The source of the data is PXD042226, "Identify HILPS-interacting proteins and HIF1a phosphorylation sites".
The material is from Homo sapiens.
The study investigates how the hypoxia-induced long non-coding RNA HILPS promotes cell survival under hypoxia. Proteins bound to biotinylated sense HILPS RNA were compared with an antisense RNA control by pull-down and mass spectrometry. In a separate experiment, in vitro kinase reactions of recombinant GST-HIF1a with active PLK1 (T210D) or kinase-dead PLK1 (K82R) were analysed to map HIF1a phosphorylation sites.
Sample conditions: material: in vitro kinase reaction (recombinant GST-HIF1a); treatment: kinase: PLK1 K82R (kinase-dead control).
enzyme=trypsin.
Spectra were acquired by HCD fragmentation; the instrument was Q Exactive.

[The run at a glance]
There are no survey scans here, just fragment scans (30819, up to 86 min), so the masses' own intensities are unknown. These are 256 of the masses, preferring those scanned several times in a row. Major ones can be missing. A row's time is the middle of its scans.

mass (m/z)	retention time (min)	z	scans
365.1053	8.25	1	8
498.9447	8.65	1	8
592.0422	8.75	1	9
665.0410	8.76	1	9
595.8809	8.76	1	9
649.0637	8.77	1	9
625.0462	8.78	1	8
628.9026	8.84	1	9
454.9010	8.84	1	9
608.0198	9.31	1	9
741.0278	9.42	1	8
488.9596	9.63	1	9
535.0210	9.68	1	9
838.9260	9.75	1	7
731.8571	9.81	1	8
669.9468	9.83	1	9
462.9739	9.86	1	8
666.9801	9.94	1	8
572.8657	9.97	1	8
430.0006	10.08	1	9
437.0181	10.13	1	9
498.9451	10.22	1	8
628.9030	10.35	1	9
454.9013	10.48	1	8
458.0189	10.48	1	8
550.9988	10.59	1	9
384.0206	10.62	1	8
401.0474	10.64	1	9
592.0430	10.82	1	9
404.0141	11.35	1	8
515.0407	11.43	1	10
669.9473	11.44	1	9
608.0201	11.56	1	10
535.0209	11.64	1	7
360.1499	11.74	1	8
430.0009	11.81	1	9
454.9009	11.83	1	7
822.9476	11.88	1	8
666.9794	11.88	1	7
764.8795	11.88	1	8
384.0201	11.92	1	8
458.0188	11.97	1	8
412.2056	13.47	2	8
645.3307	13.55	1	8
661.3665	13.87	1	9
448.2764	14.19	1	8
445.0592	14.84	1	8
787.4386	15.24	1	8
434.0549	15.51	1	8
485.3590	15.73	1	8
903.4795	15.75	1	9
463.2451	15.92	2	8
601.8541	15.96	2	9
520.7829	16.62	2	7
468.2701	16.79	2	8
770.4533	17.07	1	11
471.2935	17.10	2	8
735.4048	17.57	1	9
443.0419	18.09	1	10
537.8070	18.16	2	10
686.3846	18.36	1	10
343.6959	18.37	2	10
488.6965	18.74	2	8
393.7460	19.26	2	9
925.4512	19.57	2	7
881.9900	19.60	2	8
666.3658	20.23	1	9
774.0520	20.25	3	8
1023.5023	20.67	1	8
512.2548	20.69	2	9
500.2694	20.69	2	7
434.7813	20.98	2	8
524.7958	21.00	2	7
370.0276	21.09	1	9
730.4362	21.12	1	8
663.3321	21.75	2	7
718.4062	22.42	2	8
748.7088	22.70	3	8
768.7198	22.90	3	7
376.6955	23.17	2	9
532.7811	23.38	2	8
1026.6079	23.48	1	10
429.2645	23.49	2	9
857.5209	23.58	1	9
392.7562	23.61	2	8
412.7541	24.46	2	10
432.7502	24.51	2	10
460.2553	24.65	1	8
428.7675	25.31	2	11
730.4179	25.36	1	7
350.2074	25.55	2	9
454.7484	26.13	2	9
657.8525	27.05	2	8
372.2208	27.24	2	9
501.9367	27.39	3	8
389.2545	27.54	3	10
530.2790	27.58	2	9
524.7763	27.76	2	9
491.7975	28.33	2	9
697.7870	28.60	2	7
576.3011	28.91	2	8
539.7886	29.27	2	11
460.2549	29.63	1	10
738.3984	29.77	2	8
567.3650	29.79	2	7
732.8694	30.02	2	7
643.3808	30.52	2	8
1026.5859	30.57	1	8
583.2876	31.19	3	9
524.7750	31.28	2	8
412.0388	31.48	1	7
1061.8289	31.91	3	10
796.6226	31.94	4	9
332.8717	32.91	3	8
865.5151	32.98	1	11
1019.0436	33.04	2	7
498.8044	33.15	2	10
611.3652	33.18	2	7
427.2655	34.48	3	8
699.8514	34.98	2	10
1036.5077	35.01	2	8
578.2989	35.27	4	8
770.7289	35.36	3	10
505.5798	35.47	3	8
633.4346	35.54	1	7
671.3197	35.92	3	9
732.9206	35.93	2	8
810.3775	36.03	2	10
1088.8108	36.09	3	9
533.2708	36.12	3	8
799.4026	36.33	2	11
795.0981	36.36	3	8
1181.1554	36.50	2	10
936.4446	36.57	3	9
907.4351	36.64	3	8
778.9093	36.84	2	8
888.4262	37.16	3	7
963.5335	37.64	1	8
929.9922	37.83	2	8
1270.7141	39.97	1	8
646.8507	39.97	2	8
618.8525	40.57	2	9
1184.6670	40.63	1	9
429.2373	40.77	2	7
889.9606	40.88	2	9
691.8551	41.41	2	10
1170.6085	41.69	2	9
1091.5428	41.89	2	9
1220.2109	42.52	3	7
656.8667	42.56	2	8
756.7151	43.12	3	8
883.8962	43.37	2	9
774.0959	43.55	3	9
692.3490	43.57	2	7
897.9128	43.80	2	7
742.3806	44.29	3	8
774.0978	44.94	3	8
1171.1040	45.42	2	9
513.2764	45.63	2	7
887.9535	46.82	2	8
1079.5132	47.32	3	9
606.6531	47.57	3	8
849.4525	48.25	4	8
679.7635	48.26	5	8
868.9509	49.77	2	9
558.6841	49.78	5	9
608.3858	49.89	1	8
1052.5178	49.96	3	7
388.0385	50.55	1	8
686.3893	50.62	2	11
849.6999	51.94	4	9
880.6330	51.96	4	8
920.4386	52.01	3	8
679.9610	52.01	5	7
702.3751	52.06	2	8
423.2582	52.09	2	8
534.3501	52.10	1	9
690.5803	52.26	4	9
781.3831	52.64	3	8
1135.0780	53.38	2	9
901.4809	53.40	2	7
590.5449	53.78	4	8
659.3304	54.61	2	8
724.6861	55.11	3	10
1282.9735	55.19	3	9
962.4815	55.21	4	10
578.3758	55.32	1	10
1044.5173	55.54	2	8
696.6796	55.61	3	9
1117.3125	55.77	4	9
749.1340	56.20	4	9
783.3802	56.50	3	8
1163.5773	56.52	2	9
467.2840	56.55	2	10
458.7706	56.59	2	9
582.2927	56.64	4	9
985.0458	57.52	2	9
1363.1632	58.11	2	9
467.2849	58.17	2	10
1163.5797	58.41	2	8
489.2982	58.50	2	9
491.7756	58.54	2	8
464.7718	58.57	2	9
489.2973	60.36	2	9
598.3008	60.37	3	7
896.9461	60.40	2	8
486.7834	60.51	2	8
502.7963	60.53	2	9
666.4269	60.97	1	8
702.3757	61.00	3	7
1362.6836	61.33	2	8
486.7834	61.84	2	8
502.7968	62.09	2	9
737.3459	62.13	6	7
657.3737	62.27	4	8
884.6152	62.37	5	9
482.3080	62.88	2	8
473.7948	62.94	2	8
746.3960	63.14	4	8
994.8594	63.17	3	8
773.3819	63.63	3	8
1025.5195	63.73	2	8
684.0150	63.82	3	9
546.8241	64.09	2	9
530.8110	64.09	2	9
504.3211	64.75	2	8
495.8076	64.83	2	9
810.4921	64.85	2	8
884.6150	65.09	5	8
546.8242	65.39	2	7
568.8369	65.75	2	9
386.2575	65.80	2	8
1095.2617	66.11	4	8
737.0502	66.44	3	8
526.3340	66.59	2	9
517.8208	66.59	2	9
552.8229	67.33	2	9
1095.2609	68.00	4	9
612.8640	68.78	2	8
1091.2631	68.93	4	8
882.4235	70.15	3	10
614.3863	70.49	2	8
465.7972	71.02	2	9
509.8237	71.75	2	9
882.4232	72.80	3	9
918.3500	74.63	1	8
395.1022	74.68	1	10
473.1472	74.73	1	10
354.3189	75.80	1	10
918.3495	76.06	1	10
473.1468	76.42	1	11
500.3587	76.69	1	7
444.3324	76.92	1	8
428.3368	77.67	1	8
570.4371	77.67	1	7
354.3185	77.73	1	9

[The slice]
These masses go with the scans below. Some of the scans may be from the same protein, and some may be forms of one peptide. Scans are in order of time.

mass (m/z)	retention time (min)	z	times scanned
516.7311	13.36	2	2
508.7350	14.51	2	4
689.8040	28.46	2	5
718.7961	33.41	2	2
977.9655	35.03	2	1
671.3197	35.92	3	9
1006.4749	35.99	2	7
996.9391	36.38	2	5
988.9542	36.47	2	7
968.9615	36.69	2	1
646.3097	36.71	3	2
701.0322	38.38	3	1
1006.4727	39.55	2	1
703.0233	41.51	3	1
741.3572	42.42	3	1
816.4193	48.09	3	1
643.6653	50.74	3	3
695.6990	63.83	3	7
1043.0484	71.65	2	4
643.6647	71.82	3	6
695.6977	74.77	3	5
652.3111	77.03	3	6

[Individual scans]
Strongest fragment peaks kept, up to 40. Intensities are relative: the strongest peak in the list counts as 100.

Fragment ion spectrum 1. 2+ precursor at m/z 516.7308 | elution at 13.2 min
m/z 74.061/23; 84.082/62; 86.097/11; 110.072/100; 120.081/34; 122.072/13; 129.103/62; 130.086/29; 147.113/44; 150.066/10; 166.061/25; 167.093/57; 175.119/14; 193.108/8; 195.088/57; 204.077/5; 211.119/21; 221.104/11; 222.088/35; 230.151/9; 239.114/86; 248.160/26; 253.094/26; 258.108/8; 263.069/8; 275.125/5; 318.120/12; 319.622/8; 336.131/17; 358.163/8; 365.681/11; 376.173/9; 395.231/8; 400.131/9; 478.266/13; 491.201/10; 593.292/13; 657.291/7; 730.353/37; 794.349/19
Proposed peptides: {"THHDM[Oxidation]FTK": "99%"}
Source protein: Hypoxia-inducible factor 1-alpha (HIF1A, Q16665)
Fragment matches: a1 74.061, immonium K-17 84.082, immonium H 110.072, immonium F 120.081, y1-18 129.103, y1-17 130.086, y1 147.113, a2 211.119, b2-18 221.104, y2-18 230.151, b2 239.114, y2 248.160, internal-HD 253.094, internal-DM[Oxidation] 263.069, internal-HH 275.125, b5^2 319.622, b3-18 358.163, b3 376.173, y3 395.231, internal-HDM[Oxidation] 400.131, y4-64 478.266, b4 491.201, y5-64 593.292, y5 657.291, y6-64 730.353, y6 794.349

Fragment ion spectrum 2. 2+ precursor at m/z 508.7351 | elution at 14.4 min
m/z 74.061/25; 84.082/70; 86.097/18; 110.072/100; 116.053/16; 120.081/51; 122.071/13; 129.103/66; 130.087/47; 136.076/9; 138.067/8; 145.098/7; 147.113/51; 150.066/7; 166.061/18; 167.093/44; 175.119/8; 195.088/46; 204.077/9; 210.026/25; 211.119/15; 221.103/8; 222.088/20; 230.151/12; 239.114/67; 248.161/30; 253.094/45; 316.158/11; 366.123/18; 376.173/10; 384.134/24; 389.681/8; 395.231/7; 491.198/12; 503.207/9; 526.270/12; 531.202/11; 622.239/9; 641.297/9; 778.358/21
Against scan 1, the neutral mass is about 15.99 Da lighter. Recurring here: that scan's b2, b3, b4, y1, y2 and y3. Moved by the same mass: scan 1's y5 to 641.297, y6 to 778.358.
Proposed peptides: {"THHDMFTK": "99%"}
Source protein: Hypoxia-inducible factor 1-alpha (HIF1A, Q16665)
Fragment matches: a1 74.061, immonium K-17 84.082, immonium H 110.072, immonium F 120.081, y1-18 129.103, y1-17 130.087, y1 147.113, a2 211.119, b2-18 221.103, y2-18 230.151, b2 239.114, y2 248.161, internal-HD 253.094, b3 376.173, internal-HDM 384.134, y6^2 389.681, y3 395.231, b4 491.198, y4 526.270, internal-HDMF 531.202, b5 622.239, y5 641.297, y6 778.358

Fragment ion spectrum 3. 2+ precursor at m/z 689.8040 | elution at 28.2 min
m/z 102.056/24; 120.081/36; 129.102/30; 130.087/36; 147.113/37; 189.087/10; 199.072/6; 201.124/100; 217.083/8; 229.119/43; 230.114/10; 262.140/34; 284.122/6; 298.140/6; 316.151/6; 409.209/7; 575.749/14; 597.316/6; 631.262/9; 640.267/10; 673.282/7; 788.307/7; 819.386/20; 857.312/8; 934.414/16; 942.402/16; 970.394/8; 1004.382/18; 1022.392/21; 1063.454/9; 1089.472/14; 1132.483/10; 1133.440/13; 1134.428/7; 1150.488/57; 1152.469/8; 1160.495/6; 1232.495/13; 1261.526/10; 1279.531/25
Proposed peptides: {"VESEDTSSLFDK + a sodium ion in place of a proton (+21.982 Da) (site open)": "90%"}
Source protein: Hypoxia-inducible factor 1-alpha (HIF1A, Q16665)
Fragment matches: immonium E 102.056, immonium F 120.081, y1-18 129.102, y1-17 130.087, y1 147.113, internal-TS 189.087, internal-ES-18 199.072, a2 201.124, internal-ES 217.083, b2 229.119, y2 262.140, b3-18 298.140, b3 316.151, y3 409.209, y10^2 575.749, y11-18^2 631.262, y11^2 640.267, b8 857.312, y8 934.414, a9 942.402, b9 970.394, y9 1063.454, y10-18 1132.483, y10 1150.488, b11 1232.495, y11-18 1261.526, y11 1279.531

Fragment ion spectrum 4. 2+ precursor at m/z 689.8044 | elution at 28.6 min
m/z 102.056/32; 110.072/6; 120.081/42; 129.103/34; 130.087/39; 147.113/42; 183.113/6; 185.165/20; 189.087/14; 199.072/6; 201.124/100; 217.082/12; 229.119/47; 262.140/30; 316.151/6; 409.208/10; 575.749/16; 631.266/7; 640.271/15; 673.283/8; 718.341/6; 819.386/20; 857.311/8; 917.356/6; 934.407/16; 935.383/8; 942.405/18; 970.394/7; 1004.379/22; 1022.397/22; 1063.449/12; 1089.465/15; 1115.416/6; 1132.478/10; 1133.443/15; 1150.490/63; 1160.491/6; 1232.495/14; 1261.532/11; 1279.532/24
Same neutral mass and time as scan 3, whose y2, y3, y8, y9, y10, y10^2, y11 and y11^2 recur. So this is probably the same peptide, though this scan can't settle it alone.
Proposed peptides: no reliable match

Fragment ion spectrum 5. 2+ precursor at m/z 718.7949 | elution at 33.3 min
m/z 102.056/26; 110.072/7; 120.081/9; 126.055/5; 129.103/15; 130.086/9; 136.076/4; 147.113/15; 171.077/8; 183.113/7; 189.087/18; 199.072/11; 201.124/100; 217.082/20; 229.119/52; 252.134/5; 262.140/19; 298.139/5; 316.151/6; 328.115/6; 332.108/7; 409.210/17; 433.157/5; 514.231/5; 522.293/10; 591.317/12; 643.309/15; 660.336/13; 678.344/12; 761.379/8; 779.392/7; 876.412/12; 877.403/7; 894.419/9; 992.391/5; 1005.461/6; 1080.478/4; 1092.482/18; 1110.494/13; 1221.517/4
Against scan 3, this peptide measures about 57.98 Da heavier. Shared peaks include scan 3's b2, b3, y1, y2 and y3. Shifted by that mass: that scan's y8 to 992.391.
Proposed peptides: {"VESEDTSS[Phospho]LFDK": "85%", "VESEDTS[Phospho]SLFDK": "15%"}
Source protein: Hypoxia-inducible factor 1-alpha (HIF1A, Q16665)
Fragment matches (first sequence): immonium E 102.056, immonium F 120.081, y1-18 129.103, y1-17 130.086, y1 147.113, internal-TS-18 171.077, internal-TS 189.087, internal-ES-18 199.072, a2 201.124, internal-ES 217.082, b2 229.119, y2 262.140, b3-18 298.139, b3 316.151, internal-SED 332.108, y3 409.210, internal-SEDT 433.157, y4 522.293, y5-98 591.317, y6-98 678.344, y7-98 779.392, y8-98 894.419, y8 992.391, y10-98 1110.494

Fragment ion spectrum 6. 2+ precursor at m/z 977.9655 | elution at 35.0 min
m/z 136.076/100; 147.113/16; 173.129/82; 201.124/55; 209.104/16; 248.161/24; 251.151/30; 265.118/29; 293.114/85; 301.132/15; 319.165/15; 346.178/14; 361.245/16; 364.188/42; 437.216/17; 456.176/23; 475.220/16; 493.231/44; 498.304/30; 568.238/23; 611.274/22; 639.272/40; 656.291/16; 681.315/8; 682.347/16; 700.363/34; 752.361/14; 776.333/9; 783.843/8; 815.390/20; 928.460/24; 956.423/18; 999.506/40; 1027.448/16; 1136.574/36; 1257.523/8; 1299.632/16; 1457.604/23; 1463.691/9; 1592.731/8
Proposed peptides: {"SIYEYYHALDSDHLTK": "99%"}
Source protein: Hypoxia-inducible factor 1-alpha (HIF1A, Q16665)
Fragment matches: immonium Y 136.076, y1 147.113, a2 173.129, b2 201.124, internal-HA 209.104, y2 248.161, internal-HL 251.151, internal-YE-28 265.118, internal-YE 293.114, internal-YH 301.132, b3-18 346.178, y3 361.245, b3 364.188, internal-HALD 437.216, internal-YEY 456.176, b4-18 475.220, b4 493.231, y4 498.304, b5 656.291, y6-18 682.347, y6 700.363, y7 815.390, b7 956.423, y9 999.506, b8 1027.448, y10 1136.574, y11 1299.632

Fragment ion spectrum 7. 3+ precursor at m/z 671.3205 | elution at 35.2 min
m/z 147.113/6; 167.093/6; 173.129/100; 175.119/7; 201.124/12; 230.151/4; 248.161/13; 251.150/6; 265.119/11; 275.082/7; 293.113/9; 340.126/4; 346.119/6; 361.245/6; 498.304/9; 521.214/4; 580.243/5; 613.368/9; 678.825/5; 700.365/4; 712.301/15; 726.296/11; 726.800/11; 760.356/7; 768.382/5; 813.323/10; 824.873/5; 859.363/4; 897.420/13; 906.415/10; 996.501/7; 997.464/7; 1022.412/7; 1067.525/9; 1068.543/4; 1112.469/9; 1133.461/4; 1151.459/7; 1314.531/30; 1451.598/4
Proposed peptides: {"SIYEYYH[Carbamidomethyl]ALDSDHLTK": "45%", "SIYEYYHALD[Carbamidomethyl]SDHLTK": "25%"}
Source protein: Hypoxia-inducible factor 1-alpha (HIF1A, Q16665), if the peptide is right
Fragment matches (first sequence): y1 147.113, a2 173.129, b2 201.124, y2-18 230.151, y2 248.161, internal-HL 251.150, internal-YE-28 265.119, internal-YE 293.113, internal-SDH 340.126, y3 361.245, y4 498.304, internal-YYH[Carbamidomethyl] 521.214, y11^2 678.825, y6 700.365, y12^2 760.356, y14-18^2 897.420, y14^2 906.415

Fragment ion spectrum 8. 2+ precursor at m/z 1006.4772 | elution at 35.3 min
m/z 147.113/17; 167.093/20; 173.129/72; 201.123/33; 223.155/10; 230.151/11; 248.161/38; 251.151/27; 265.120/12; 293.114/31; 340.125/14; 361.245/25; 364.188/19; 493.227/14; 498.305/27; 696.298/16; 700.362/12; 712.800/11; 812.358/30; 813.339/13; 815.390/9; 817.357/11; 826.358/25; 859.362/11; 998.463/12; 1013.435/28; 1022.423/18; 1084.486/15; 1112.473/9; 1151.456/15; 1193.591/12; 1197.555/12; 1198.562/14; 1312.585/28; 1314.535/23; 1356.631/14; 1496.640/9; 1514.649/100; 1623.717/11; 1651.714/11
Against scan 6, the neutral mass is about 57.02 Da heavier. Shared peaks include that scan's b3, b4, y1, y2, y3, y4, y6 and y7. Moved by the same mass: that scan's b7 to 1013.435, b8 to 1084.486, y10 to 1193.591.
Proposed peptides: {"SIYEYYH[Carbamidomethyl]ALDSDHLTK": "90%"}
Source protein: Hypoxia-inducible factor 1-alpha (HIF1A, Q16665)
Fragment matches: y1 147.113, a2 173.129, b2 201.123, internal-HL-28 223.155, y2-18 230.151, y2 248.161, internal-HL 251.151, internal-YE-28 265.120, internal-YE 293.114, internal-SDH 340.125, y3 361.245, b3 364.188, b4 493.227, y4 498.305, y6 700.362, y7 815.390, b13-18^2 817.357, b13^2 826.358, b7 1013.435, b8 1084.486, y10 1193.591, b9 1197.555, b9 iso1 1198.562, b10 1312.585, b12-18 1496.640, b12 1514.649, a13 1623.717, b13 1651.714

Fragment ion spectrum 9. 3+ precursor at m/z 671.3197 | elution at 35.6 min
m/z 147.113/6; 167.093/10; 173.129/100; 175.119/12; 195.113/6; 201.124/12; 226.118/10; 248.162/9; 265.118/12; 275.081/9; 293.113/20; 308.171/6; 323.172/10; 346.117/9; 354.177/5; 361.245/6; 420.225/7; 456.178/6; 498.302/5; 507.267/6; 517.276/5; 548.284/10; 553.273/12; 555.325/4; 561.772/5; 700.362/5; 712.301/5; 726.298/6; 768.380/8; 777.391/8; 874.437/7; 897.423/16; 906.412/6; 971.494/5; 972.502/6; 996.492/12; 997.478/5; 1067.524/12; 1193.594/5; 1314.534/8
Proposed peptides: {"SIYEYYH[Carbamidomethyl]ALDSDHLTK": "25%", "SIYEYYHALD[Carbamidomethyl]SDHLTK": "10%"}
Source protein: Hypoxia-inducible factor 1-alpha (HIF1A, Q16665), if the peptide is right
Fragment matches (first sequence): y1 147.113, a2 173.129, b2 201.124, y2 248.162, internal-YE-28 265.118, internal-YE 293.113, y3 361.245, internal-YEY 456.178, y4 498.302, y6 700.362, y14^2 906.412, y10 1193.594

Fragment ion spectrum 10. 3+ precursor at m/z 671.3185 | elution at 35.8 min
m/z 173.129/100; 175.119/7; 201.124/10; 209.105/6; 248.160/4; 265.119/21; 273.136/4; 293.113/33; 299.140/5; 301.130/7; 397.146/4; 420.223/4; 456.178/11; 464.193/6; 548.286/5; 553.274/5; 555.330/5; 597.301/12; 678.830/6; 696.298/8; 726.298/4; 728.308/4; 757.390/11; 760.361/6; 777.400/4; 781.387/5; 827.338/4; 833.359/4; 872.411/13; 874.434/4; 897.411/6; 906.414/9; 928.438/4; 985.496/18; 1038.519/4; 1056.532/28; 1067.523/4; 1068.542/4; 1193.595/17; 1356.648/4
Same neutral mass as scan 8, in a different charge state. A modification may sit on another residue here, which would move the fragments between the two sites. Shared peaks include scan 8's b2, y2 and y10.
Proposed peptides: {"SIYEYYHALDSDH[Carbamidomethyl]LTK": "70%"}
Source protein: Hypoxia-inducible factor 1-alpha (HIF1A, Q16665), if the peptide is right
Fragment matches: a2 173.129, b2 201.124, internal-HA 209.105, y2 248.160, internal-YE-28 265.119, internal-YH-28 273.136, internal-YE 293.113, internal-YH 301.130, internal-SDH[Carbamidomethyl] 397.146, internal-YEY 456.178, internal-YYH 464.193, y4 555.330, y10^2 597.301, y11^2 678.830, y6 757.390, y12^2 760.361, y7 872.411, y14-18^2 897.411, y14^2 906.414, y8 985.496, y9-18 1038.519, y9 1056.532, y10 1193.595, y11 1356.648

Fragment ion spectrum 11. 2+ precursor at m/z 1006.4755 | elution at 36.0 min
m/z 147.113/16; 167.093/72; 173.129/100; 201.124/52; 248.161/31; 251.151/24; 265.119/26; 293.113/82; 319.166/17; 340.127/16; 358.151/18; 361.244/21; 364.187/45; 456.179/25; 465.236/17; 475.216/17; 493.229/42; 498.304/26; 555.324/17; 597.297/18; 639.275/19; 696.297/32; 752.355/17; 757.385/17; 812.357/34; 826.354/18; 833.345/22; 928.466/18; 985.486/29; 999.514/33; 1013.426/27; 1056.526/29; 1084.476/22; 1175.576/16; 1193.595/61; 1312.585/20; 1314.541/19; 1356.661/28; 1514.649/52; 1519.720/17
The same precursor as scan 8. The peaks in common include scan 8's b10, b12, b13^2, y1, y2, y3, y4 and y10.
Proposed peptides: {"SIYEYYH[Carbamidomethyl]ALDSDHLTK": "80%"}
Source protein: Hypoxia-inducible factor 1-alpha (HIF1A, Q16665), if the peptide is right
Fragment matches: y1 147.113, a2 173.129, b2 201.124, y2 248.161, internal-HL 251.151, internal-YE-28 265.119, internal-YE 293.113, internal-SDH 340.127, internal-YH[Carbamidomethyl] 358.151, y3 361.244, b3 364.187, internal-YEY 456.179, a4 465.236, b4-18 475.216, b4 493.229, y4 498.304, y10^2 597.297, b13^2 826.354, y8 928.466, y9 999.514, b7 1013.426, b8 1084.476, y10-18 1175.576, y10 1193.595, b10 1312.585, y11 1356.661, b12 1514.649, y12 1519.720

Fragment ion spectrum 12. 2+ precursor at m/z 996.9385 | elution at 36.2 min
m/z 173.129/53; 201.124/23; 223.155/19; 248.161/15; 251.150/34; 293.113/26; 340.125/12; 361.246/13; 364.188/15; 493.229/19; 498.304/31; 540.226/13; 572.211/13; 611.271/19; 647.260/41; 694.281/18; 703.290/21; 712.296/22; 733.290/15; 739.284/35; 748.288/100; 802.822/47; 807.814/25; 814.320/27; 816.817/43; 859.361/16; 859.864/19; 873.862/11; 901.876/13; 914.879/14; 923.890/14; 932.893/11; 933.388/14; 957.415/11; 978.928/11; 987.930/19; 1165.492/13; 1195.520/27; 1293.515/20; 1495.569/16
Against scan 8, this peptide measures about 19.08 Da lighter. Recurring here: scan 8's b2, b3, b4, y2, y3 and y4. Moved by the same mass, divided by the ion's charge: that scan's b10 to 1293.515, b12 to 1495.569, b13^2 to 816.817.
Proposed peptides: {"SIYEYYHALDSDHLTK + a calcium ion in place of two protons (+37.947 Da) (site open)": "90%"}
Source protein: Hypoxia-inducible factor 1-alpha (HIF1A, Q16665)
Fragment matches: a2 173.129, b2 201.124, internal-HL-28 223.155, y2 248.161, internal-HL 251.150, internal-YE 293.113, internal-SDH 340.125, y3 361.246, b3 364.188, b4 493.229, y4 498.304, b10^2 647.260, b12-18^2 739.284, b12^2 748.288, b13-18^2 807.814, b13^2 816.817, b15-18^2 914.879, b15^2 923.890, prec-18^2 987.930, b10 1293.515, b12 1495.569

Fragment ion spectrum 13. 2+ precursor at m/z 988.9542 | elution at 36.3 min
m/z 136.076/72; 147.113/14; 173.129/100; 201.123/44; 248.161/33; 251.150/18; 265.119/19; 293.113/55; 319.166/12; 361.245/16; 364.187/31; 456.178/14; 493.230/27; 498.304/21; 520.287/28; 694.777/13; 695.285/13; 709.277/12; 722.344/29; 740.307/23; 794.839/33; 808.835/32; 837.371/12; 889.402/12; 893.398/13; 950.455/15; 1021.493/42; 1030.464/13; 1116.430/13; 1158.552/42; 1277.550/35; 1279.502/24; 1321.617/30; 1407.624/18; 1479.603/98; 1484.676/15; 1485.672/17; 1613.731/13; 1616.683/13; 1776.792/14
Relative to scan 6, this peptide measures about 21.98 Da heavier. The peaks in common include scan 6's b2, b3, b4, y1, y2, y3 and y4. Moved by the same mass: that scan's y7 to 837.371, y9 to 1021.493, y10 to 1158.552, y11 to 1321.617.
Proposed peptides: {"SIYEYYHALDSDHLTK, carrying a sodium ion in place of a proton (+21.982 Da) at an undetermined site": "90%"}
Source protein: Hypoxia-inducible factor 1-alpha (HIF1A, Q16665)
Fragment matches: immonium Y 136.076, y1 147.113, a2 173.129, b2 201.123, y2 248.161, internal-HL 251.150, internal-YE-28 265.119, internal-YE 293.113, y3 361.245, b3 364.187, internal-YEY 456.178, b4 493.230, y4 498.304, b12^2 740.307, b13^2 808.835, y7 837.371, y8 950.455, y9 1021.493, y10 1158.552, b10 1277.550, y11 1321.617, b12 1479.603, y12 1484.676, y12 iso1 1485.672, y13 1613.731, y14 1776.792

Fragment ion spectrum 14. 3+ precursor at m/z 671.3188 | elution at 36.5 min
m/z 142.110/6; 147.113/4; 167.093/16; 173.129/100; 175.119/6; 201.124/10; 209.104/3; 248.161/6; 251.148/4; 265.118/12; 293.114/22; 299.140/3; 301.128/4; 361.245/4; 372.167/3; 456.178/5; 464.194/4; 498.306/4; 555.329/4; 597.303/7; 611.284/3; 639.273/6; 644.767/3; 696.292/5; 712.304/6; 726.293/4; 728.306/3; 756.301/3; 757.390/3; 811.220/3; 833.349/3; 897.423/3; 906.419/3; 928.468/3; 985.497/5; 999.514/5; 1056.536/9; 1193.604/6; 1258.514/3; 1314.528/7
Proposed peptides: {"SIYEYYHALDSDH[Carbamidomethyl]LTK": "40%", "SIYEYYHALDSD[Carbamidomethyl]HLTK": "30%"}
Source protein: Hypoxia-inducible factor 1-alpha (HIF1A, Q16665), if the peptide is right
Fragment matches (first sequence): y1 147.113, a2 173.129, b2 201.124, internal-HA 209.104, y2 248.161, internal-YE-28 265.118, internal-YE 293.114, internal-YH 301.128, y3 361.245, internal-YHA 372.167, internal-YEY 456.178, internal-YYH 464.194, y4 555.329, y10^2 597.303, y6 757.390, y14-18^2 897.423, y14^2 906.419, y8 985.497, y9 1056.536, y10 1193.604

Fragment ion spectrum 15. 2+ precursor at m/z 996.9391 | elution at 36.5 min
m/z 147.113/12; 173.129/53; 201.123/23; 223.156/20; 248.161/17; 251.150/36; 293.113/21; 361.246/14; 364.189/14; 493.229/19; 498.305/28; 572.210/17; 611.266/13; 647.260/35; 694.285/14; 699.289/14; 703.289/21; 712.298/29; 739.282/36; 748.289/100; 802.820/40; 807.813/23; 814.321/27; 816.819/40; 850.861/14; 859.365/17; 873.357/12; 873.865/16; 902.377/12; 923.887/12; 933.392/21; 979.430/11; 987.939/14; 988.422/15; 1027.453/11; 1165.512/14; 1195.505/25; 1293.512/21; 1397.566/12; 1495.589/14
The same precursor as scan 12 and at about the same time. The peaks in common include that scan's b10, b10^2, b12^2, b13^2, b15^2, y2, y3 and y4.
Proposed peptides: {"SIYEYYHALDSDHLTK, carrying a calcium ion in place of two protons (+37.947 Da) at an undetermined site": "90%"}
Source protein: Hypoxia-inducible factor 1-alpha (HIF1A, Q16665)
Fragment matches: y1 147.113, a2 173.129, b2 201.123, internal-HL-28 223.156, y2 248.161, internal-HL 251.150, internal-YE 293.113, y3 361.246, b3 364.189, b4 493.229, y4 498.305, b10^2 647.260, b12-18^2 739.282, b12^2 748.289, b13-18^2 807.813, b13^2 816.819, b14^2 873.357, b14^2 iso1 873.865, b15^2 923.887, prec-18^2 987.939, prec-17^2 988.422, b8 1027.453, b10 1293.512

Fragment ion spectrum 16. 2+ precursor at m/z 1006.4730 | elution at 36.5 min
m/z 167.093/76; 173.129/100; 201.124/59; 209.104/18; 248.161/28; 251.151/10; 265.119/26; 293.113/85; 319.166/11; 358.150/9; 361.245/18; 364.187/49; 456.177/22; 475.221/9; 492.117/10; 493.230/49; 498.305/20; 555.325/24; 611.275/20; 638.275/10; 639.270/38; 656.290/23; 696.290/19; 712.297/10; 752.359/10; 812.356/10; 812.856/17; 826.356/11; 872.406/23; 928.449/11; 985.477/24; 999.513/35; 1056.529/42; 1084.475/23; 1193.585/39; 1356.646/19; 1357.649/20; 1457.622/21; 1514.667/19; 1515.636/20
Same precursor as scan 8. A modification may sit on another residue here, which would move the fragments between the two sites. The peaks in common include scan 8's b2, b3, b4, b13^2, y2, y3 and y10.
Proposed peptides: {"SIYEYYHALDSDH[Carbamidomethyl]LTK": "60%", "SIYEYYH[Carbamidomethyl]ALDSDHLTK": "5%"}
Source protein: Hypoxia-inducible factor 1-alpha (HIF1A, Q16665), if the peptide is right
Fragment matches (first sequence): a2 173.129, b2 201.124, internal-HA 209.104, y2 248.161, internal-YE-28 265.119, internal-YE 293.113, y3 361.245, b3 364.187, internal-YEY 456.177, b4-18 475.221, b4 493.230, y4 555.325, b5-18 638.275, b5 656.290, b13^2 826.356, y7 872.406, y9 1056.529, y10 1193.585, y11 1356.646, y11 iso1 1357.649, b12 1457.622

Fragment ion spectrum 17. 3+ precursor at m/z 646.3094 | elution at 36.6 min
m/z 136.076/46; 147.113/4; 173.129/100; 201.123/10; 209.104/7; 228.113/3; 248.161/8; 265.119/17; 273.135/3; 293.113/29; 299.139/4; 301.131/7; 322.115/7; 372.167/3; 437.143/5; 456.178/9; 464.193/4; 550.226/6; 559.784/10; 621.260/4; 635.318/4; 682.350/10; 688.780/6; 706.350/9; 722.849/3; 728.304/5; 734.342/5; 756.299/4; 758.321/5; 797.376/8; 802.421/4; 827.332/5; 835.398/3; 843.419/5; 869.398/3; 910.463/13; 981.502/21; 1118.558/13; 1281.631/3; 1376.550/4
Relative to scan 6, the neutral mass is about 18.01 Da lighter. The peaks in common include scan 6's b2, y1 and y2. Shifted by that mass: that scan's y6 to 682.350, y7 to 797.376, y9 to 981.502, y10 to 1118.558, y11 to 1281.631.
Proposed peptides: {"SIYEYYHALDSD[Dehydrated]HLTK": "65%", "SIYEYYHALDS[Dehydrated]DHLTK": "15%", "SIYEYYHALD[Dehydrated]SDHLTK": "5%"}
Source protein: Hypoxia-inducible factor 1-alpha (HIF1A, Q16665)
Fragment matches (first sequence): immonium Y 136.076, y1 147.113, a2 173.129, b2 201.123, internal-HA 209.104, y2 248.161, internal-YE-28 265.119, internal-YH-28 273.135, internal-YE 293.113, internal-YH 301.131, internal-SD[Dehydrated]H 322.115, internal-YHA 372.167, internal-DSD[Dehydrated]H 437.143, internal-YEY 456.178, internal-YYH 464.193, y10^2 559.784, y6 682.350, y12^2 722.849, y7 797.376, y8 910.463, y9 981.502, y10 1118.558, y11 1281.631

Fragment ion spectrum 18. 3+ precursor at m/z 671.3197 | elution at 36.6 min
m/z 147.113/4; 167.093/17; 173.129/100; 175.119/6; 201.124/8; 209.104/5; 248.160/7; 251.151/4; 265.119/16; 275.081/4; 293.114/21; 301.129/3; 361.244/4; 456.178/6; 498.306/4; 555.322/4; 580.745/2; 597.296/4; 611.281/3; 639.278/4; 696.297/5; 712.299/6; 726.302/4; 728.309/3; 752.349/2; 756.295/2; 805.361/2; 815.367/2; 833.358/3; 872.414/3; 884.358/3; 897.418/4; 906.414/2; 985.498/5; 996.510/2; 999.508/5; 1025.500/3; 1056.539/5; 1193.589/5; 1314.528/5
Proposed peptides: {"SIYEYYHALDSDH[Carbamidomethyl]LTK": "35%", "SIYEYYHALD[Carbamidomethyl]SDHLTK": "20%", "SIYEYYHALDSD[Carbamidomethyl]HLTK": "20%"}
Source protein: Hypoxia-inducible factor 1-alpha (HIF1A, Q16665), if the peptide is right
Fragment matches (first sequence): y1 147.113, a2 173.129, b2 201.124, internal-HA 209.104, y2 248.160, internal-YE-28 265.119, internal-YE 293.114, internal-YH 301.129, y3 361.244, internal-YEY 456.178, y4 555.322, y10^2 597.296, y7 872.414, y14-18^2 897.418, y14^2 906.414, y8 985.498, y9 1056.539, y10 1193.589

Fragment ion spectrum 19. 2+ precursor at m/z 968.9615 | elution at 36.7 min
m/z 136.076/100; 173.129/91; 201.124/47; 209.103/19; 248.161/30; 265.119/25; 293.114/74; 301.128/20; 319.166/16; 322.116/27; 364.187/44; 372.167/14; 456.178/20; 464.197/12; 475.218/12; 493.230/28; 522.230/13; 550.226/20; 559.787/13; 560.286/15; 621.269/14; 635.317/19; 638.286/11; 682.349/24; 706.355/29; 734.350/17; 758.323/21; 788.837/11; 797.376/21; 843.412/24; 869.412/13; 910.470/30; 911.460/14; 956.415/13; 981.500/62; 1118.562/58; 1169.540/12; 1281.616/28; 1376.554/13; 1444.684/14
Against scan 6, the neutral mass is about 18.01 Da lighter. The peaks in common include scan 6's b2, b3, b4, b7 and y2. Shifted by that mass: that scan's y6 to 682.349, y7 to 797.376, y9 to 981.500, y10 to 1118.562, y11 to 1281.616.
Proposed peptides: {"SIYEYYHALDSD[Dehydrated]HLTK": "70%", "SIYEYYHALDS[Dehydrated]DHLTK": "20%"}
Source protein: Hypoxia-inducible factor 1-alpha (HIF1A, Q16665)
Fragment matches (first sequence): immonium Y 136.076, a2 173.129, b2 201.124, internal-HA 209.103, y2 248.161, internal-YE-28 265.119, internal-YE 293.114, internal-YH 301.128, internal-SD[Dehydrated]H 322.116, b3 364.187, internal-YHA 372.167, internal-YEY 456.178, b4-18 475.218, b4 493.230, y10^2 559.787, y10^2 iso1 560.286, b5-18 638.286, y6 682.349, b13^2 788.837, y7 797.376, y8 910.470, b7 956.415, y9 981.500, y10 1118.562, y11 1281.616, y12 1444.684

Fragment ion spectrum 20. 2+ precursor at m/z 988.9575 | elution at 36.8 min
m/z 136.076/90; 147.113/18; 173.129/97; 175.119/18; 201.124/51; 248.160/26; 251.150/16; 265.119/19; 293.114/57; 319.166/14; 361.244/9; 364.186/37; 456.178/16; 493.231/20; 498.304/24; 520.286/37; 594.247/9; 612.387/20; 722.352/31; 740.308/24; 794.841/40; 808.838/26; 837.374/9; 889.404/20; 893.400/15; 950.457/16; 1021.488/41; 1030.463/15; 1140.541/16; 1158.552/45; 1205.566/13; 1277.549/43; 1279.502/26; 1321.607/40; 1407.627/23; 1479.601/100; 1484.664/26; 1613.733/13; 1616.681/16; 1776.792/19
The same precursor as scan 13. A modification may sit on another residue here, which would move the fragments between the two sites. The peaks in common include that scan's y7, y8, y9, y10, y11, y12, y13 and y14.
Proposed peptides: {"SIYEYYHALDSDHLTK plus a sodium ion in place of a proton (+21.982 Da), site not determined": "90%"}
Source protein: Hypoxia-inducible factor 1-alpha (HIF1A, Q16665)
Fragment matches: immonium Y 136.076, y1 147.113, a2 173.129, b2 201.124, y2 248.160, internal-HL 251.150, internal-YE-28 265.119, internal-YE 293.114, y3 361.244, b3 364.186, internal-YEY 456.178, b4 493.231, y4 498.304, y6 722.352, b12^2 740.308, b13^2 808.838, y7 837.374, y8 950.457, y9 1021.488, b9 1140.541, y10 1158.552, y11 1321.607, b12 1479.601, y12 1484.664, y13 1613.733, b13 1616.681, y14 1776.792

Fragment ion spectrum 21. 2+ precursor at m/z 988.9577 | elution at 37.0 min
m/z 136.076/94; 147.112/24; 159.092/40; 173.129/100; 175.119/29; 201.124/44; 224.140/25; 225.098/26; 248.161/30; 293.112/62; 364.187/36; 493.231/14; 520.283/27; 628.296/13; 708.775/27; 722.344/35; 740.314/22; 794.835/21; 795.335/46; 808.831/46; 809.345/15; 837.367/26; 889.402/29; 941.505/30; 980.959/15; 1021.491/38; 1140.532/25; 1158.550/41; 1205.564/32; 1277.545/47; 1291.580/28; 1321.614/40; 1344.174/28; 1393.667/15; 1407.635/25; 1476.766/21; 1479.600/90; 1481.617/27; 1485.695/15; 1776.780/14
The same precursor as scan 20 and at about the same time. The peaks in common include that scan's y1, y2, y6, y7, y9, y10, y11 and y14.
Proposed peptides: {"SIYEYYHALDSDHLTK plus a sodium ion in place of a proton (+21.982 Da), site not determined": "90%"}
Source protein: Hypoxia-inducible factor 1-alpha (HIF1A, Q16665)
Fragment matches: immonium Y 136.076, y1 147.112, a2 173.129, b2 201.124, y2 248.161, internal-YE 293.112, b3 364.187, b4 493.231, y6 722.344, b12^2 740.314, b13^2 808.831, y7 837.367, y9 1021.491, b9 1140.532, y10 1158.550, y11 1321.614, b12 1479.600, y14 1776.780

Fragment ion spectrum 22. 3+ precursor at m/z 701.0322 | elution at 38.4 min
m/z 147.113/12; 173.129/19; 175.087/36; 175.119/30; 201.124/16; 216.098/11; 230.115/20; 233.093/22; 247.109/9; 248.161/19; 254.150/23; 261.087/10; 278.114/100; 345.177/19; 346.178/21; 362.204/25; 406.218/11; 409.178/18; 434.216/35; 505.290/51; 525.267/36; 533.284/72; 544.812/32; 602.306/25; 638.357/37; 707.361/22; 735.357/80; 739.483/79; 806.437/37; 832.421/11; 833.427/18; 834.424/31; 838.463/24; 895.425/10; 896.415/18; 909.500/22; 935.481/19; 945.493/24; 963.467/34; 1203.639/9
Proposed peptides: {"RGGYVW[Oxidation]VETQATVIYNTK": "90%"}
Source protein: Hypoxia-inducible factor 1-alpha (HIF1A, Q16665)
Fragment matches: y1 147.113, internal-TV-28 173.129, internal-TV 201.124, internal-NT 216.098, internal-TQ 230.115, y2 248.161, internal-YN 278.114, y3-17 345.177, y3 362.204, a4 406.218, b4 434.216, a5 505.290, y4 525.267, b5 533.284, y5 638.357, a6 707.361, b6 735.357, a7 806.437, b7 834.424, y7 838.463, y8 909.500, y16-18^2 935.481, b8 963.467

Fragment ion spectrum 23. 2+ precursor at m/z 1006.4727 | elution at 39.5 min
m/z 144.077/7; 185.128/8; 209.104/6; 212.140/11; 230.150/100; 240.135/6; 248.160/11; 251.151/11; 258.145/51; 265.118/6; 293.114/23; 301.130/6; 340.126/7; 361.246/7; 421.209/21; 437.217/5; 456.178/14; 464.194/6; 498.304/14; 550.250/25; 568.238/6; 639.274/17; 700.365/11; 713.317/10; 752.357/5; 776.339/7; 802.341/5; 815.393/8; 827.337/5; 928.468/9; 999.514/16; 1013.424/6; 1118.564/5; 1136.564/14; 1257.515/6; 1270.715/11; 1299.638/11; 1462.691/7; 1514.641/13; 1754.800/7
The same precursor as scan 8, but 4 min later. A modification may sit on another residue here, which would move the fragments between the two sites. The peaks in common include scan 8's b7, b12, y2, y3, y4, y6 and y7.
Proposed peptides: {"[Carbamidomethyl]-SIYEYYHALDSDHLTK": "75%"}
Source protein: Hypoxia-inducible factor 1-alpha (HIF1A, Q16665), if the peptide is right
Fragment matches: internal-AL 185.128, internal-HA 209.104, a2 230.150, b2-18 240.135, y2 248.160, internal-HL 251.151, b2 258.145, internal-YE-28 265.118, internal-YE 293.114, internal-YH 301.130, internal-SDH 340.126, y3 361.246, b3 421.209, internal-HALD 437.217, internal-YEY 456.178, internal-YYH 464.194, y4 498.304, b4 550.250, y6 700.365, b5 713.317, y7 815.393, y8 928.468, y9 999.514, b7 1013.424, y10-18 1118.564, y10 1136.564, y11 1299.638, y12 1462.691, b12 1514.641, y14 1754.800

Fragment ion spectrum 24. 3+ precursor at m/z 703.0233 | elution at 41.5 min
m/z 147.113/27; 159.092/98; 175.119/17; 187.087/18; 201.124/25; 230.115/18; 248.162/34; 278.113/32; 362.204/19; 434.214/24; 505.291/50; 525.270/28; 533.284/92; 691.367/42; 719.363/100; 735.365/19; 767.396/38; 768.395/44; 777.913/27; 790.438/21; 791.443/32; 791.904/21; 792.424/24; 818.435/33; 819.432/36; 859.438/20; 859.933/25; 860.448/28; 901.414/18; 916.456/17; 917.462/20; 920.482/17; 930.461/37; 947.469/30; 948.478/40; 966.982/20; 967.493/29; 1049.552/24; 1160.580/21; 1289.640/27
Proposed peptides: unassigned

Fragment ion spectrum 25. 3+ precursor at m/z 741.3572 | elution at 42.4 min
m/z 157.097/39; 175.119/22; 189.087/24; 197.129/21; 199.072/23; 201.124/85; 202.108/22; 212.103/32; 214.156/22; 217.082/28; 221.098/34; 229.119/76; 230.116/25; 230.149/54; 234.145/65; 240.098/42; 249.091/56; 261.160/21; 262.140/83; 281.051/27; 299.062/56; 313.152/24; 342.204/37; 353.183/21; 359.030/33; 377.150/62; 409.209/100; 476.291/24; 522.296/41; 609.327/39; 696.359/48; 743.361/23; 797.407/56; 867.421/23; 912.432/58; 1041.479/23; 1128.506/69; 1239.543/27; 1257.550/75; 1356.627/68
Against scan 5, the neutral mass is about 785.47 Da heavier. Shared peaks include that scan's y2, y3 and y4.
Proposed peptides: {"M[Oxidation]TQLFTKVESEDTSSLFDK": "99%"}
Source protein: Hypoxia-inducible factor 1-alpha (HIF1A, Q16665)
Fragment matches: internal-TS 189.087, internal-ES-18 199.072, internal-SL 201.124, internal-TQ-18 212.103, internal-ES 217.082, a2 221.098, internal-VE 229.119, internal-TQ 230.116, internal-TK 230.149, b2 249.091, internal-LF 261.160, y2 262.140, b3-64 313.152, b3 377.150, y3 409.209, internal-FTKV 476.291, y4 522.296, y5 609.327, y6 696.359, y7 797.407, y8 912.432, y9 1041.479, y10 1128.506, y11-18 1239.543, y11 1257.550, y12 1356.627

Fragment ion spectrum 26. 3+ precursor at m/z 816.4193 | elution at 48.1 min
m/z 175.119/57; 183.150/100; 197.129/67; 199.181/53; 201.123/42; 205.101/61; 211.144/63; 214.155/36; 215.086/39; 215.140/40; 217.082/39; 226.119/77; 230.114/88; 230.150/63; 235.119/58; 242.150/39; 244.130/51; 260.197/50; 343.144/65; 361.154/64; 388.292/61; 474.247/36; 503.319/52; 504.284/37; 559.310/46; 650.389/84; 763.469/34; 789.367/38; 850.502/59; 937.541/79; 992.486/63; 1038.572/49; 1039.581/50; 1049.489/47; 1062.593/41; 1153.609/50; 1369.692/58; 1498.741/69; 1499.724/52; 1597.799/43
Proposed peptides: {"MTQLFTKVESEDTSSLFDKLK": "99%"}
Source protein: Hypoxia-inducible factor 1-alpha (HIF1A, Q16665)
Fragment matches: internal-SL 201.123, a2 205.101, internal-QL-28 214.155, b2-18 215.086, internal-ES 217.082, internal-TQ 230.114, internal-TK 230.150, internal-QL 242.150, internal-DK 244.130, y2 260.197, b3-18 343.144, b3 361.154, y3 388.292, b4 474.247, y4 503.319, internal-LFDK 504.284, y5 650.389, y6 763.469, y7 850.502, y8 937.541, y9 1038.572, y9 iso1 1039.581, y10 1153.609, y12 1369.692, y13 1498.741, y14 1597.799

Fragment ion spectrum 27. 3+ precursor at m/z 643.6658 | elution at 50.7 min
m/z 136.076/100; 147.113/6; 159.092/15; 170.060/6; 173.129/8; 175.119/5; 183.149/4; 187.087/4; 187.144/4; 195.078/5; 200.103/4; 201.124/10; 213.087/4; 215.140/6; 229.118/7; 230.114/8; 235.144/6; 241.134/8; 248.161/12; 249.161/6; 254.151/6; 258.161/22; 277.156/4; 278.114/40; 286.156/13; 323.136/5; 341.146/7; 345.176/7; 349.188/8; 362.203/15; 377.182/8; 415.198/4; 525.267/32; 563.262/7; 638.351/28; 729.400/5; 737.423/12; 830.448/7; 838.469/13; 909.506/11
Against scan 22, this peptide measures about 172.10 Da lighter. Shared peaks include that scan's y1, y2, y3, y4, y5, y7 and y8. Shifted by that mass: that scan's b6 to 563.262 (b5 here).
Proposed peptides: {"GGYVWVETQATVIYNTK": "99%"}
Source protein: Hypoxia-inducible factor 1-alpha (HIF1A, Q16665)
Fragment matches: immonium Y 136.076, y1 147.113, immonium W 159.092, internal-TV-28 173.129, internal-QA 200.103, internal-TV 201.124, internal-VE 229.118, internal-TQ 230.114, y2 248.161, internal-IY-28 249.161, internal-VW-28 258.161, internal-IY 277.156, b3 278.114, internal-VW 286.156, y3-17 345.176, a4 349.188, y3 362.203, b4 377.182, internal-WVE 415.198, y4 525.267, b5 563.262, y5 638.351, y6 737.423, y7 838.469, y8 909.506

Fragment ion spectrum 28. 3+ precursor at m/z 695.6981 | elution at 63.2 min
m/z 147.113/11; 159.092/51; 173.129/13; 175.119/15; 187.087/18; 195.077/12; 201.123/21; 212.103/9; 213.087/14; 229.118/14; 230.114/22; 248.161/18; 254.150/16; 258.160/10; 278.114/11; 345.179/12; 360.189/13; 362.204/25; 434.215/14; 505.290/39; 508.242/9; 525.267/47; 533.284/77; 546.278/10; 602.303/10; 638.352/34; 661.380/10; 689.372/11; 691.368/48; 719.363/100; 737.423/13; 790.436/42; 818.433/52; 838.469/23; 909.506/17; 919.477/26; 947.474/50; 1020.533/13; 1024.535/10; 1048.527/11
Against scan 22, this peptide measures about 16.00 Da lighter. Recurring here: that scan's b5, y1, y2, y3, y4, y5, y7 and y8. Shifted by that mass: that scan's b6 to 719.363, b7 to 818.433, b8 to 947.474.
Proposed peptides: {"RGGYVWVETQATVIYNTK": "99%"}
Source protein: Hypoxia-inducible factor 1-alpha (HIF1A, Q16665)
Fragment matches: y1 147.113, immonium W 159.092, internal-TV-28 173.129, internal-TV 201.123, internal-TQ-18 212.103, internal-VE 229.118, internal-TQ 230.114, y2 248.161, internal-YN 278.114, y3-17 345.179, b6^2 360.189, y3 362.204, b4 434.215, a5 505.290, y4-17 508.242, y4 525.267, b5 533.284, y5 638.352, a6 691.368, b6 719.363, y6 737.423, a7 790.436, b7 818.433, y7 838.469, y8 909.506, a8 919.477, b8 947.474, y9-17 1020.533, b9 1048.527

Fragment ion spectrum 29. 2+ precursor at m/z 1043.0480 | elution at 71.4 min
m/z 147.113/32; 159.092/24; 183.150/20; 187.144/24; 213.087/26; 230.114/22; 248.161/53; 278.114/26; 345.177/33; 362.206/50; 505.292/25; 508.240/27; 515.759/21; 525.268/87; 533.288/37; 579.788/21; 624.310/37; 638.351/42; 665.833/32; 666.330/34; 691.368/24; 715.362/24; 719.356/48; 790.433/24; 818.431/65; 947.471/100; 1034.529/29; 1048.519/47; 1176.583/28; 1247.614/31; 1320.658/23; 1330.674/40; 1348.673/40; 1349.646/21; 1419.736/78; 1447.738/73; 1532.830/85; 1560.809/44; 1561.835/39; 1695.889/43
The same neutral mass as scan 28, at another charge, but 8 min later. Recurring here: that scan's b7, b8, b9, y1, y2, y3, y4 and y5.
Proposed peptides: {"RGGYVWVETQATVIYNTK": "99%"}
Source protein: Hypoxia-inducible factor 1-alpha (HIF1A, Q16665)
Fragment matches: y1 147.113, immonium W 159.092, internal-TQ 230.114, y2 248.161, internal-YN 278.114, y3-17 345.177, y3 362.206, a5 505.292, y4-17 508.240, b9-18^2 515.759, y4 525.268, b5 533.288, b10-18^2 579.788, b11^2 624.310, y5 638.351, b12-18^2 665.833, b12-17^2 666.330, a6 691.368, b13-18^2 715.362, b6 719.356, a7 790.433, b7 818.431, b8 947.471, prec-17^2 1034.529, b9 1048.519, b10 1176.583, b11 1247.614, b12-18 1330.674, b12 1348.673, a13 1419.736, b13 1447.738, a14 1532.830, b14 1560.809

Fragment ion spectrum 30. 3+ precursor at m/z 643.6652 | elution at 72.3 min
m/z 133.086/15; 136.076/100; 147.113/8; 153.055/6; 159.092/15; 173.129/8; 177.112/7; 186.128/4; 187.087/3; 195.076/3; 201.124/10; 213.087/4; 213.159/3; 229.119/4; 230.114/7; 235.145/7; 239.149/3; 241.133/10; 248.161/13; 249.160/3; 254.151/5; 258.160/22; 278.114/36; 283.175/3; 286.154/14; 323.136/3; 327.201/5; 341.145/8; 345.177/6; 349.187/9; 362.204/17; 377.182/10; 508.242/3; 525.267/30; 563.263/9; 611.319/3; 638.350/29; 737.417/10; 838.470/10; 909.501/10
Same precursor as scan 27, but 22 min later. Recurring here: scan 27's y1, y2, y3, y4, y5, y6, y7 and y8.
Proposed peptides: {"GGYVWVETQATVIYNTK": "99%"}
Source protein: Hypoxia-inducible factor 1-alpha (HIF1A, Q16665)
Fragment matches: immonium Y 136.076, y1 147.113, immonium W 159.092, internal-TV-28 173.129, internal-TV 201.124, internal-VI 213.159, internal-VE 229.119, internal-TQ 230.114, y2 248.161, internal-VW-28 258.160, b3 278.114, internal-VW 286.154, y3-17 345.177, a4 349.187, y3 362.204, b4 377.182, y4-17 508.242, y4 525.267, b5 563.263, y5 638.350, y6 737.417, y7 838.470, y8 909.501

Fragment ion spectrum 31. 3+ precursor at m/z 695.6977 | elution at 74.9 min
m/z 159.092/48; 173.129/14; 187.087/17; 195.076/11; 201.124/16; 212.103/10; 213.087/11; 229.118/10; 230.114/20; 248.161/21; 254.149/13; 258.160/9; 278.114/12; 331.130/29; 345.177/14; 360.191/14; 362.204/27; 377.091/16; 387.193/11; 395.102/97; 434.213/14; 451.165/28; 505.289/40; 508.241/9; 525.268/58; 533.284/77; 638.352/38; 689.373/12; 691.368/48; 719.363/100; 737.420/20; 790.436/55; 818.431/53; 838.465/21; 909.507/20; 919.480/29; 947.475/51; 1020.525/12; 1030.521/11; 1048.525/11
Same precursor as scan 28, but 12 min later. The peaks in common include that scan's b9, y2, y3, y4, y5, y6, y7 and y8.
Proposed peptides: {"RGGYVWVETQATVIYNTK": "99%"}
Source protein: Hypoxia-inducible factor 1-alpha (HIF1A, Q16665)
Fragment matches: immonium W 159.092, internal-TV-28 173.129, internal-TV 201.124, internal-TQ-18 212.103, internal-VE 229.118, internal-TQ 230.114, y2 248.161, internal-YN 278.114, y3-17 345.177, y3 362.204, b4 434.213, a5 505.289, y4-17 508.241, y4 525.268, b5 533.284, y5 638.352, a6 691.368, b6 719.363, y6 737.420, a7 790.436, b7 818.431, y7 838.465, y8 909.507, a8 919.480, b8 947.475, a9 1020.525, b9-18 1030.521, b9 1048.525

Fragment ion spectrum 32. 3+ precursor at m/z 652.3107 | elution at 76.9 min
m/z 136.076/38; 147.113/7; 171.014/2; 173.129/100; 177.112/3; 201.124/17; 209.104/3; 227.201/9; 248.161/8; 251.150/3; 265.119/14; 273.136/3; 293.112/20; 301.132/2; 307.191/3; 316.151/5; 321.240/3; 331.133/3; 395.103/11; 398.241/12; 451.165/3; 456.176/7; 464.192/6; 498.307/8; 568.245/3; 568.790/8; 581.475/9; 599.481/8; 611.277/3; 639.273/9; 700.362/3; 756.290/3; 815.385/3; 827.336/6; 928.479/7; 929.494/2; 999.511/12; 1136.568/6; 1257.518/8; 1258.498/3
The same neutral mass as scan 6, in a different charge state, but 42 min later. The peaks in common include scan 6's b2, y1, y2, y4, y6, y7, y9 and y10.
Proposed peptides: {"SIYEYYHALDSDHLTK": "99%"}
Source protein: Hypoxia-inducible factor 1-alpha (HIF1A, Q16665)
Fragment matches: immonium Y 136.076, y1 147.113, a2 173.129, b2 201.124, internal-HA 209.104, y2 248.161, internal-HL 251.150, internal-YE-28 265.119, internal-YH-28 273.136, internal-YE 293.112, internal-YH 301.132, internal-LDS 316.151, internal-YEY 456.176, internal-YYH 464.192, y4 498.307, y10^2 568.790, y6 700.362, y7 815.385, y8 928.479, y9 999.511, y10 1136.568

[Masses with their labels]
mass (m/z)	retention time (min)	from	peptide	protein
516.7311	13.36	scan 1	THHDM[Oxidation]FTK	HIF1A
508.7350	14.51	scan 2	THHDMFTK	HIF1A
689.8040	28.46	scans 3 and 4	VESEDTSSLFDK plus a sodium ion in place of a proton (+21.982 Da), site not determined	HIF1A
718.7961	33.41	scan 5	VESEDTSS[Phospho]LFDK (site uncertain)	HIF1A
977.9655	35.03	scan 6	SIYEYYHALDSDHLTK	HIF1A
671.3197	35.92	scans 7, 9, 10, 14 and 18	SIYEYYHALDSDH[Carbamidomethyl]LTK (uncertain)	HIF1A, if the peptide is right
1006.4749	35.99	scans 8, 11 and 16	SIYEYYH[Carbamidomethyl]ALDSDHLTK	HIF1A
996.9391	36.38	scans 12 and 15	SIYEYYHALDSDHLTK and a calcium ion in place of two protons (+37.947 Da), position not fixed by the fragments	HIF1A
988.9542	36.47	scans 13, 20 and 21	SIYEYYHALDSDHLTK with a sodium ion in place of a proton (+21.982 Da); the site is not settled	HIF1A
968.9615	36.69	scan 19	SIYEYYHALDSD[Dehydrated]HLTK (site uncertain)	HIF1A
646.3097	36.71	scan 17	SIYEYYHALDSD[Dehydrated]HLTK (site uncertain)	HIF1A
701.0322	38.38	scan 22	RGGYVW[Oxidation]VETQATVIYNTK	HIF1A
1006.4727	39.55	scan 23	[Carbamidomethyl]-SIYEYYHALDSDHLTK (uncertain)	HIF1A, if the peptide is right
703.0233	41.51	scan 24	not assigned	-
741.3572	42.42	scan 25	M[Oxidation]TQLFTKVESEDTSSLFDK	HIF1A
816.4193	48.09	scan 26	MTQLFTKVESEDTSSLFDKLK	HIF1A
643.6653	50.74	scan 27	GGYVWVETQATVIYNTK	HIF1A
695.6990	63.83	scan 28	RGGYVWVETQATVIYNTK	HIF1A
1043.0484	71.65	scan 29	RGGYVWVETQATVIYNTK	HIF1A
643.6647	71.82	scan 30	GGYVWVETQATVIYNTK	HIF1A
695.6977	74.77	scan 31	RGGYVWVETQATVIYNTK	HIF1A
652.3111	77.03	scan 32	SIYEYYHALDSDHLTK	HIF1A

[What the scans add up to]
- Scans 1, 2, 3, 5, 6, 8, 12, 13, 15, 17, 19, 20, 21, 22, 25, 26, 27, 28, 29, 30, 31 and 32: 7 peptides of Hypoxia-inducible factor 1-alpha (HIF1A, Q16665). These scans cover residues 274-297, 311-328 and 371-391 of its 826 residues. Scans 7, 9, 10, 11, 14, 16, 18 and 23 may belong here too.